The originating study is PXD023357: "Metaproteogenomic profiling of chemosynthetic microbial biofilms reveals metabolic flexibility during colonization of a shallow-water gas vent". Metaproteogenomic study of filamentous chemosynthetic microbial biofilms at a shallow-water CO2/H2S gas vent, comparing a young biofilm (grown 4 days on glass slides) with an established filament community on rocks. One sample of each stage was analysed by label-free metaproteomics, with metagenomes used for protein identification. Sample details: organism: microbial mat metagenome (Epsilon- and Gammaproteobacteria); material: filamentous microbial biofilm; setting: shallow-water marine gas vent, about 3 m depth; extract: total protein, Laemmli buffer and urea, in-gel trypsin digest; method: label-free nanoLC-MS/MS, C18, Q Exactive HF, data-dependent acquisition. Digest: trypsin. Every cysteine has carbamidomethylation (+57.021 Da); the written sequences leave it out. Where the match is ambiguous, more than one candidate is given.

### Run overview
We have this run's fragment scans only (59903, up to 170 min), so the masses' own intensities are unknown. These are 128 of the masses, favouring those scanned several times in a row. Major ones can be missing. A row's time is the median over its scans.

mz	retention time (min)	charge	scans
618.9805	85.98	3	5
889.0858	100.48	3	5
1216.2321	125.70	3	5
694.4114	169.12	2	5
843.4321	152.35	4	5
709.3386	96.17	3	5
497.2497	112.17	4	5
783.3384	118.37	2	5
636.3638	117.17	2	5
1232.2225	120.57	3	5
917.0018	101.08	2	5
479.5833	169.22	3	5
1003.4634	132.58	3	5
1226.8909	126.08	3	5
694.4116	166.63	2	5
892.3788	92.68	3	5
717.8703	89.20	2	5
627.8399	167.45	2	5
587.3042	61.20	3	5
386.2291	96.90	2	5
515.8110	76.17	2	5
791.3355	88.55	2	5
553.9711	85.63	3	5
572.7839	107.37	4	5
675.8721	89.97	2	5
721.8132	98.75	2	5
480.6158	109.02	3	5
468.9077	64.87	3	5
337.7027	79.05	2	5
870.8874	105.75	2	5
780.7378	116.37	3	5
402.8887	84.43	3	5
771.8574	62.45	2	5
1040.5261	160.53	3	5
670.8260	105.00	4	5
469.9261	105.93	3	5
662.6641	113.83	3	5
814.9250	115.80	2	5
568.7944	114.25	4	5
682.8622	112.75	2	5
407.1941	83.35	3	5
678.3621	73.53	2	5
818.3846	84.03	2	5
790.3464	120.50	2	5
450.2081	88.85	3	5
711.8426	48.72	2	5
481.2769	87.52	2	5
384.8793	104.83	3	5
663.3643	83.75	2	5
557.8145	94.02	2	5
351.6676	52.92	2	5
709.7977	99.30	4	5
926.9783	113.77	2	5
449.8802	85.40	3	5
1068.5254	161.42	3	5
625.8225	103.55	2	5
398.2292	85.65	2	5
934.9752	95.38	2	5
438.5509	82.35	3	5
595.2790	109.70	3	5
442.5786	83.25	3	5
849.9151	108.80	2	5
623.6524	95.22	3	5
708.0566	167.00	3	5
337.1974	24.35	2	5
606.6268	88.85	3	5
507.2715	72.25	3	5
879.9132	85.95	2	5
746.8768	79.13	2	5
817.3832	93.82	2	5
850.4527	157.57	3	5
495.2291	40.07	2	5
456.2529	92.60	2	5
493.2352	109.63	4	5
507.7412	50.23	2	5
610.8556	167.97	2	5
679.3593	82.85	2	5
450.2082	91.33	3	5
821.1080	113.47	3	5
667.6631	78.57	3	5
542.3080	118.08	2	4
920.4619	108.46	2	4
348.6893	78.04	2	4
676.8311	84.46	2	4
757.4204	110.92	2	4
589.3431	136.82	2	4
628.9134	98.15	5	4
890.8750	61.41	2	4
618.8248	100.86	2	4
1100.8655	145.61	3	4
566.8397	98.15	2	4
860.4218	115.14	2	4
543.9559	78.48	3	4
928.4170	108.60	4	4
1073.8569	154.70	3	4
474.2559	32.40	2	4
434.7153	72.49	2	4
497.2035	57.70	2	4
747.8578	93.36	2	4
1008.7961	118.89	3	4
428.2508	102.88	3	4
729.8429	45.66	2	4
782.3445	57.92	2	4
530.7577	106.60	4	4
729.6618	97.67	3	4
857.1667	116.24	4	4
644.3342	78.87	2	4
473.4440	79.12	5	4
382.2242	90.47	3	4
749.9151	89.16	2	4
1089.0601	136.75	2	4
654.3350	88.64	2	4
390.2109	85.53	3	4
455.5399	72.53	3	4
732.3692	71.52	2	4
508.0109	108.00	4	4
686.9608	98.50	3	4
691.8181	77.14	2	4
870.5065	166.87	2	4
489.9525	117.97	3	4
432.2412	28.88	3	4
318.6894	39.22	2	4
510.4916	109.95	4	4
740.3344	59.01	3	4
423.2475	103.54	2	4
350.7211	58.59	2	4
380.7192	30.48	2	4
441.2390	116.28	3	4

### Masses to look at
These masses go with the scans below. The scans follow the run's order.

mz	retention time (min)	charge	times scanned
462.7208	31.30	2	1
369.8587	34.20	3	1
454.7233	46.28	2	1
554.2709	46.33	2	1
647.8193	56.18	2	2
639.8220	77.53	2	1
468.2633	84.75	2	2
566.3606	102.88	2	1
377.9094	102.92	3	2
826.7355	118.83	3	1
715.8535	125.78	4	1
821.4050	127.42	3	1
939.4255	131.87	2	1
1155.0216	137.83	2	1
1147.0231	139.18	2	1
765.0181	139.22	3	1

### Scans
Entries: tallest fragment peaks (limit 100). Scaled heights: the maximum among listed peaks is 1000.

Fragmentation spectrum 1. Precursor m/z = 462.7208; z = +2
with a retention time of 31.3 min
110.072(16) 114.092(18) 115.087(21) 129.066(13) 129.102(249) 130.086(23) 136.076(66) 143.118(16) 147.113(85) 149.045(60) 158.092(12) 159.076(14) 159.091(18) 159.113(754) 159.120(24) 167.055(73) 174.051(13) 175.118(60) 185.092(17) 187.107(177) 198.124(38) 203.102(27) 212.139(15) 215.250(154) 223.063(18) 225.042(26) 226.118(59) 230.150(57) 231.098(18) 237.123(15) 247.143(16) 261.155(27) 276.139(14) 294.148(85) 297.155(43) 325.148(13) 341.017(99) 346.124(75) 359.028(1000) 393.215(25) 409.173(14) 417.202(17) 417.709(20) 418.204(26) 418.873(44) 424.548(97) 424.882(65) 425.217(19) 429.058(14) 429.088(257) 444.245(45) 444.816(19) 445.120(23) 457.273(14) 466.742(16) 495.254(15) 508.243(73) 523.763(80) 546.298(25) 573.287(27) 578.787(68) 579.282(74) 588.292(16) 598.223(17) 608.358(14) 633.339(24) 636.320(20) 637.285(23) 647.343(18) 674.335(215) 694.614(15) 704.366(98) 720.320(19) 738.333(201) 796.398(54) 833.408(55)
Matches: {"SVTEDVM(ox)K": "99%"}
Labelled peaks: y1-H2O 129.102, y1-NH3 130.086, y1 147.113, a2 159.113, b2 187.107, y2-CH4SO 230.150, y2-H2O 276.139, y2 294.148, internal-TED 346.124, y3 393.215, b4 417.202, y4-CH4SO 444.245, y4 508.243, y5-CH4SO 573.287, y5 637.285, y6-CH4SO 674.335, y6-H2O 720.320, y6 738.333

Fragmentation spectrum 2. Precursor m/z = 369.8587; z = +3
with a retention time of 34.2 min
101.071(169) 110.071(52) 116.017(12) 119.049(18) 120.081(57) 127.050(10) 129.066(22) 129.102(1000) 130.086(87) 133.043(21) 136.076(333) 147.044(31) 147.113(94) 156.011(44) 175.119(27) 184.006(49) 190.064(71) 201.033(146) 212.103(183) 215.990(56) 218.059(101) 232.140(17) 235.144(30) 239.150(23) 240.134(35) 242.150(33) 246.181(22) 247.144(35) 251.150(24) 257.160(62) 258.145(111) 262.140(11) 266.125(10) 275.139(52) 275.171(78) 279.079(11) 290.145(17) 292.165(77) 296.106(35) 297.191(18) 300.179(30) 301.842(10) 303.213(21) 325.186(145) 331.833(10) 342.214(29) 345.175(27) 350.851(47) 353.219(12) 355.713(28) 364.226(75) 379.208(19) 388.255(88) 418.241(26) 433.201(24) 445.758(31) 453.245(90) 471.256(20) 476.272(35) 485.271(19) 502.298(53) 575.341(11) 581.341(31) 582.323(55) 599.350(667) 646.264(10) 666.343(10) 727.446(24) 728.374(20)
Matches: {"GCYKPNIQK": "99%"}
Labelled peaks: immonium Q 101.071, y1-H2O 129.102, y1-NH3 130.086, immonium C(cam) 133.043, immonium Y 136.076, y1 147.113, a2 190.064, b2 218.059, y2-H2O 257.160, y2-NH3 258.145, y2 275.171, y5++ 300.179, internal-PNI 325.186, y8+++ 350.851, y6-NH3++ 355.713, y6++ 364.226, y3 388.255, y7++ 445.758, internal-PNIQ 453.245, y4-NH3 485.271, y4 502.298, y5-NH3 582.323, y5 599.350, y6 727.446

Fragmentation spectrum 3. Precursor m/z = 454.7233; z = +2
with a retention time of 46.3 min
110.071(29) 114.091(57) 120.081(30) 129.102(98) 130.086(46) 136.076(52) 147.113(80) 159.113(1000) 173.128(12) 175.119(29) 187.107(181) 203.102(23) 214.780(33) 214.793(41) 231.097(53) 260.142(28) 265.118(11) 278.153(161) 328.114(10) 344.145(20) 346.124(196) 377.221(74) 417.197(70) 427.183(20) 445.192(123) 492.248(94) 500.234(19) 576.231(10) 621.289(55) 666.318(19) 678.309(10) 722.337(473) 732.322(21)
Relative to scan 1, the neutral mass is about 16.00 Da lighter. The peaks in common include that scan's b2, b4 and y1. Shifted by that mass: scan 1's y2 to 278.153, y3 to 377.221, y4 to 492.248, y5 to 621.289, y6 to 722.337.
Matches: {"SVTEDVMK": "99%"}
Labelled peaks: y1-H2O 129.102, y1-NH3 130.086, y1 147.113, a2 159.113, b2 187.107, internal-TE-CO 203.102, internal-TE 231.097, y2-H2O 260.142, y2 278.153, internal-TED-H2O 328.114, internal-EDV 344.145, internal-TED 346.124, y3 377.221, b4 417.197, internal-VTED 445.192, y4 492.248, y5 621.289, y6 722.337

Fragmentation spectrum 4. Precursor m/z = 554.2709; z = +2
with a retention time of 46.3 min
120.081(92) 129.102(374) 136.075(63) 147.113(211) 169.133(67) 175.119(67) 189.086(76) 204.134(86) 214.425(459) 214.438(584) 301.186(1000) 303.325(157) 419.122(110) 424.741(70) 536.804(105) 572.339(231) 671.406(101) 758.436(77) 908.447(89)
Matches: {"DSM(ox)SVGTLPGK": "98%"}
Labelled peaks: y1-H2O 129.102, y1 147.113, y2 204.134, y3 301.186, b4-H2O 419.122, y6 572.339, y7 671.406, y8 758.436

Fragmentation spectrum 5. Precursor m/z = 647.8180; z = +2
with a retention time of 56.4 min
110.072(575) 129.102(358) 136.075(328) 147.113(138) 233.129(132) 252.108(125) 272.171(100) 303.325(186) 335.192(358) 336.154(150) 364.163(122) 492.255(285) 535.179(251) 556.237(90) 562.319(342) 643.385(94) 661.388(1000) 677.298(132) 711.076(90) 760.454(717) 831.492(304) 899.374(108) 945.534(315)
Matches: {"DSM(ox)NAVVNISTK": "99%"}
Labelled peaks: y1-H2O 129.102, y1 147.113, y3 335.192, b5 535.179, y5 562.319, y6 661.388, y7 760.454, y8 831.492, y9 945.534

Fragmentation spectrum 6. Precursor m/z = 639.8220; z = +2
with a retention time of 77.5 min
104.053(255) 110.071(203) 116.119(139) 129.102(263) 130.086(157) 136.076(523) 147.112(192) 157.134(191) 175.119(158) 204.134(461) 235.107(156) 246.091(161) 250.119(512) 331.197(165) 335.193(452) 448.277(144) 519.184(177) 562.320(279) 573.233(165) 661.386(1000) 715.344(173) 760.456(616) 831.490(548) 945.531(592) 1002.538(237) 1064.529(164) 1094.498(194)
Against scan 5, this peptide measures about 15.99 Da lighter. Shared peaks include scan 5's y1, y3, y5, y6, y7, y8 and y9. Shifted by that mass: scan 5's b5 to 519.184.
Matches: {"DSMNAVVNISTK": "99%"}
Labelled peaks: immonium M 104.053, y1-H2O 129.102, y1-NH3 130.086, y1 147.112, internal-MN 246.091, y6++ 331.197, y3 335.193, y4 448.277, b5 519.184, y5 562.320, y6 661.386, y7 760.456, y8 831.490, y9 945.531

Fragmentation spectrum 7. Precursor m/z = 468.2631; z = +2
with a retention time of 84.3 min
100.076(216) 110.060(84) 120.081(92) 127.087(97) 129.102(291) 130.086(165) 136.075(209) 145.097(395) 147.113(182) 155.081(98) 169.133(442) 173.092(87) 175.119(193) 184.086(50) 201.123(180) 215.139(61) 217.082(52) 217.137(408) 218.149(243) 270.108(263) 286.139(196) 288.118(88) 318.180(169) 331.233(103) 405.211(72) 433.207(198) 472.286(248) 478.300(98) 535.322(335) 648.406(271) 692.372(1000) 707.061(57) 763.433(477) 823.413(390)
Matches: {"ATDIGFIAK": "99%"}
Labelled peaks: immonium F 120.081, y1-H2O 129.102, y1-NH3 130.086, a2 145.097, y1 147.113, b2-H2O 155.081, b2 173.092, y2-NH3 201.123, internal-TD 217.082, y2 218.149, b3-H2O 270.108, internal-DIG 286.139, b3 288.118, internal-IGF 318.180, y3 331.233, internal-DIGF 433.207, y4 478.300, y5 535.322, y6 648.406, y7 763.433

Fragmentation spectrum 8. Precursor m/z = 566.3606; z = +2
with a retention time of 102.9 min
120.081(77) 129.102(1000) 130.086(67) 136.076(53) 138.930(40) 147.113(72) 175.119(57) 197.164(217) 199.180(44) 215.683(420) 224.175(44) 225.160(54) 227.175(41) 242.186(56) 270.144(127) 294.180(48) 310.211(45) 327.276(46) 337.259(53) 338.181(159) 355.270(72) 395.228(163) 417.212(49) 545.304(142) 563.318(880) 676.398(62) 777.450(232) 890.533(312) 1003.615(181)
Matches: {"KLITIPATFK": "75%", "KLLTIPATFK": "25%"}
The sequence fits with Ile and with Leu.
Labelled peaks for the leading candidate: immonium F 120.081, y1-H2O 129.102, y1-NH3 130.086, y1 147.113, internal-LI-CO 199.180, b2-H2O 224.175, b2-NH3 225.160, internal-LI 227.175, b2 242.186, internal-PAT 270.144, y2 294.180, a3 327.276, b3-H2O 337.259, b3 355.270, y3 395.228, internal-PATF 417.212, y5-H2O 545.304, y5 563.318, y6 676.398, y7 777.450, y8 890.533, y9 1003.615

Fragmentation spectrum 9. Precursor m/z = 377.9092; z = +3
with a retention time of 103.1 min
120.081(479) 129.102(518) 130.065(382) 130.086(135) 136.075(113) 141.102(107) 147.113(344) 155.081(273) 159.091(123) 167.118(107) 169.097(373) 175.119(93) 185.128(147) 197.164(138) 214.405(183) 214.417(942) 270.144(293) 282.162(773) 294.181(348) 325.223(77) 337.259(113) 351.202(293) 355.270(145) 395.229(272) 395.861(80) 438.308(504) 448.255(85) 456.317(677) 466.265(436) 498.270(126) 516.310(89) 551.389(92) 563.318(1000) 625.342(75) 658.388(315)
Matches: {"KLITIPATFK": "75%", "KLLTIPATFK": "25%"}
The sequence fits with Ile and with Leu.
Labelled peaks for the leading candidate: immonium F 120.081, y1-H2O 129.102, y1-NH3 130.086, internal-PA-CO 141.102, y1 147.113, internal-PA 169.097, internal-PAT 270.144, y5++ 282.162, y2 294.181, b3-H2O 337.259, b3 355.270, y3 395.229, b4-H2O 438.308, y4-H2O 448.255, b4 456.317, y4 466.265, b5-H2O 551.389, y5 563.318, y6-H2O 658.388

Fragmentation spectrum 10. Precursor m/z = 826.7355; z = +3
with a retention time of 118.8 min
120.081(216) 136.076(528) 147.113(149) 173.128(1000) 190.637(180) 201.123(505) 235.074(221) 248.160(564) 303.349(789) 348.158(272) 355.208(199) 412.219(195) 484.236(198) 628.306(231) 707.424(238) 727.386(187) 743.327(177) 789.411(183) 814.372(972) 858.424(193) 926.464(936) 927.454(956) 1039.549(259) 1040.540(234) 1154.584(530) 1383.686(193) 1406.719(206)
Matches: {"TVM(ox)SLNTGFGATQNILADSAS(fo)HAK": "45%", "TVM(ox)SLNTGFGATQNILADS(fo)ASHAK": "45%"}
The site of the modification is ambiguous.
Labelled peaks for the leading candidate: immonium F 120.081, y1 147.113, a2 173.128, b2 201.123, internal-M(ox)S 235.074, b3 348.158, y3 355.208, y6 628.306, y7 743.327, y8 814.372, y17++ 858.424, y9 927.454, y10 1040.540, y11 1154.584, y13 1383.686

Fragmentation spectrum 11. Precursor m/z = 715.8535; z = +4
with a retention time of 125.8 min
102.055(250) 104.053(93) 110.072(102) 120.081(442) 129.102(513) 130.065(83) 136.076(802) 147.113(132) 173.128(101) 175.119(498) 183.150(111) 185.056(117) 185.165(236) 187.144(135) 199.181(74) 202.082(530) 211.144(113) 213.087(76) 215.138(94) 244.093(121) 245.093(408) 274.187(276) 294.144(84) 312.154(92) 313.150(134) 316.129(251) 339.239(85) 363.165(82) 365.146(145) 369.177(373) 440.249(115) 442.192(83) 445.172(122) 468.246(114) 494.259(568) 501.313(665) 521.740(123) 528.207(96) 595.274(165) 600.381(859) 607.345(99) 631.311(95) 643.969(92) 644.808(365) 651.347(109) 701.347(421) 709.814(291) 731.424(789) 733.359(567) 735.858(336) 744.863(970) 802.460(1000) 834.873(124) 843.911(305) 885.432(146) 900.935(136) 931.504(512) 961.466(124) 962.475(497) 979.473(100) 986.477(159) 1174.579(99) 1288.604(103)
Matches: {"FKDRHENDFVLSPTNEEAMVNLVR": "99%"}
Labelled peaks: immonium E 102.055, immonium M 104.053, immonium H 110.072, immonium F 120.081, y1 175.119, internal-EN 244.093, y2 274.187, internal-PTN 313.150, internal-PTNE 442.192, y4 501.313, b8++ 521.740, b9++ 595.274, y5 600.381, b16+++ 643.969, b10++ 644.808, b11++ 701.347, y6 731.424, b12-H2O++ 735.858, b12++ 744.863, y7 802.460, b14++ 843.911, b15++ 900.935, y8 931.504, y10 1174.579, b10 1288.604

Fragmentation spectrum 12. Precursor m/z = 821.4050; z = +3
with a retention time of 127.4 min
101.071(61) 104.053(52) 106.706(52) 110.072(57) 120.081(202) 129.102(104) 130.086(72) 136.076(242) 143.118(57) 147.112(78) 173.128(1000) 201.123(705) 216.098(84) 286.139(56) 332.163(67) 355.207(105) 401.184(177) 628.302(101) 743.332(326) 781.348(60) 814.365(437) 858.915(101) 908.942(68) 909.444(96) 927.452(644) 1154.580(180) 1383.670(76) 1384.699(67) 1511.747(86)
Matches: {"TVMSLNTGFGATQNILADSAS(fo)HAK": "45%", "TVMSLNTGFGATQNILADS(fo)ASHAK": "45%"}
The site of the modification is ambiguous.
Labelled peaks for the leading candidate: immonium Q 101.071, immonium M 104.053, immonium H 110.072, immonium F 120.081, y1-H2O 129.102, y1-NH3 130.086, y1 147.112, a2 173.128, b2 201.123, internal-NT 216.098, b3 332.163, y3 355.207, b4-H2O 401.184, y6 628.302, y7 743.332, y8 814.365, y18++ 908.942, y9-H2O 909.444, y9 927.452, y11 1154.580, y13 1383.670, y15 1511.747

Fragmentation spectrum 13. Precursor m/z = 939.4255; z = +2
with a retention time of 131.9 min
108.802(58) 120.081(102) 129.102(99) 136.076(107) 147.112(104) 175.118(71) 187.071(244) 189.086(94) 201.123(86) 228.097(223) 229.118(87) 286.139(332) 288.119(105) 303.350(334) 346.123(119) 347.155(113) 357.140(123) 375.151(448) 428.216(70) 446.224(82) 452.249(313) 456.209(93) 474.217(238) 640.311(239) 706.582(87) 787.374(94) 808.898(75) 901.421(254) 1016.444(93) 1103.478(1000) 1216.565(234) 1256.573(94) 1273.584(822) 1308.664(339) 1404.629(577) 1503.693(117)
Matches: {"STGEVMGISDNFGMSFAK": "99%"}
Labelled peaks: immonium F 120.081, y1-H2O 129.102, y1 147.112, internal-GE 187.071, b2 189.086, y2-NH3 201.123, b3-H2O 228.097, internal-EV 229.118, internal-GEV 286.139, internal-TGE 288.119, a4 347.155, b4-H2O 357.140, b4 375.151, a5 446.224, y4 452.249, b5-H2O 456.209, b5 474.217, y6 640.311, y7 787.374, y8 901.421, y9 1016.444, y10 1103.478, y11 1216.565, y12 1273.584, y13 1404.629, y14 1503.693

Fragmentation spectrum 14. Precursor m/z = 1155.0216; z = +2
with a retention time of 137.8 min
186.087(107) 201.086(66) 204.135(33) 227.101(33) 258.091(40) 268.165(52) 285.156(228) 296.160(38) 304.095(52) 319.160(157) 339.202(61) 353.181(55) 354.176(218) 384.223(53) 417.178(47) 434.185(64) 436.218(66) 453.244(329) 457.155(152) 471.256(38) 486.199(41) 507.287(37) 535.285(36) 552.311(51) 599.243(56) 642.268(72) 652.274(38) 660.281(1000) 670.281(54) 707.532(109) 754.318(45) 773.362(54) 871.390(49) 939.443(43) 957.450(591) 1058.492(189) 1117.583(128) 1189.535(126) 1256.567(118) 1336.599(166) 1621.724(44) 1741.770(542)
Matches: {"EALGMDAGDIFMTP(ox)ALPEDN(deam)GK": "99%"}
Labelled peaks: b2 201.086, y2 204.135, internal-PE 227.101, b3-H2O 296.160, internal-GMD 304.095, y3 319.160, b4-H2O 353.181, internal-LGMD 417.178, y4 434.185, internal-PEDN(deam) 457.155, b6-H2O 599.243, y6-H2O 642.268, y6 660.281, b7-H2O 670.281, y7 773.362, y9-H2O 939.443, y9 957.450, y10 1058.492, y11 1189.535, y12 1336.599, y15 1621.724

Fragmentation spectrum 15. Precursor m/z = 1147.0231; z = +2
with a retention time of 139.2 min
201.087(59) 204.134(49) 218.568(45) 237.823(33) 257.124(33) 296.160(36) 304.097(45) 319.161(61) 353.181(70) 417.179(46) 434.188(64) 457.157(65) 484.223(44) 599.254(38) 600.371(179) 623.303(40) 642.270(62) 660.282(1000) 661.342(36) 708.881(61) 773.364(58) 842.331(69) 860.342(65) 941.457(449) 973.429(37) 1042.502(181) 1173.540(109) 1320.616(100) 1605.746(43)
Compared with scan 14, this peptide measures about 16.00 Da lighter. Shared peaks include scan 14's b2, y2, y3, y4, y6 and y7. Shifted by that mass: that scan's y9 to 941.457, y10 to 1042.502, y11 to 1173.540, y12 to 1320.616, y15 to 1605.746.
Matches: {"EALGMDAGDIFMTPALPEDN(deam)GK": "99%"}
Labelled peaks: b2 201.087, y2 204.134, b3-H2O 296.160, internal-GMD 304.097, y3 319.161, b4-H2O 353.181, internal-LGMD 417.179, y4 434.188, internal-PEDN(deam) 457.157, b5-H2O 484.223, b6-H2O 599.254, internal-PALPED 623.303, y6-H2O 642.270, y6 660.282, y7 773.364, b9-H2O 842.331, b9 860.342, y9 941.457, b10 973.429, y10 1042.502, y11 1173.540, y12 1320.616, y15 1605.746

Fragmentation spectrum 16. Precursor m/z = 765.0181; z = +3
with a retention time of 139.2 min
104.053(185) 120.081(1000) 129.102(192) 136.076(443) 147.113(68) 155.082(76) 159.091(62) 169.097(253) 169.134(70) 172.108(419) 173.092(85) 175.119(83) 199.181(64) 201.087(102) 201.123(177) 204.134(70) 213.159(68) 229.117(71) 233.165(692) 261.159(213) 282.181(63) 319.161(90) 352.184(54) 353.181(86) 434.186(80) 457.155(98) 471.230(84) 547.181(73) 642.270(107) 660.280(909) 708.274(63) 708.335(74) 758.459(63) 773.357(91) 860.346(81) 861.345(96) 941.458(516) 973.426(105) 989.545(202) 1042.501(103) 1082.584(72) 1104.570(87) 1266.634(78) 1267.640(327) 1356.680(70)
The same neutral mass as scan 15, at another charge and at about the same time. The peaks in common include scan 15's b10, y2, y3, y4, y6, y7, y9 and y10.
Matches: {"EALGMDAGDIFMTPALPEDN(deam)GK": "98%"}
Labelled peaks: immonium M 104.053, immonium F 120.081, y1-H2O 129.102, y1 147.113, internal-PA 169.097, a2 173.092, b2 201.087, internal-DI-CO 201.123, y2 204.134, internal-DI 229.117, internal-IF-CO 233.165, internal-IF 261.159, internal-PAL 282.181, y3 319.161, b4-H2O 353.181, y4 434.186, internal-PEDN(deam) 457.155, y9++ 471.230, y6-H2O 642.270, y6 660.280, y13-H2O++ 708.335, y7 773.357, b9 860.346, y9 941.458, b10 973.426, y10 1042.501

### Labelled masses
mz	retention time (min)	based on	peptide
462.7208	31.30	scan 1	SVTEDVM(ox)K
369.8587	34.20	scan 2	GCYKPNIQK
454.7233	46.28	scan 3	SVTEDVMK
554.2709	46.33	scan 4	DSM(ox)SVGTLPGK
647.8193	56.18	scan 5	DSM(ox)NAVVNISTK
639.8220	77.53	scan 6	DSMNAVVNISTK
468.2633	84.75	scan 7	ATDIGFIAK
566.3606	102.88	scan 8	KLITIPATFK (I or L uncertain)
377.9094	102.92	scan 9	KLITIPATFK (I or L uncertain)
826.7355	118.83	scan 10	TVM(ox)SLNTGFGATQNILADSAS(fo)HAK (site uncertain)
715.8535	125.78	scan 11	FKDRHENDFVLSPTNEEAMVNLVR
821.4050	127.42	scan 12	TVMSLNTGFGATQNILADSAS(fo)HAK (site uncertain)
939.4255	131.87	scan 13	STGEVMGISDNFGMSFAK
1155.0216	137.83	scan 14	EALGMDAGDIFMTP(ox)ALPEDN(deam)GK
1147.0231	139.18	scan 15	EALGMDAGDIFMTPALPEDN(deam)GK
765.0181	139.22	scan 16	EALGMDAGDIFMTPALPEDN(deam)GK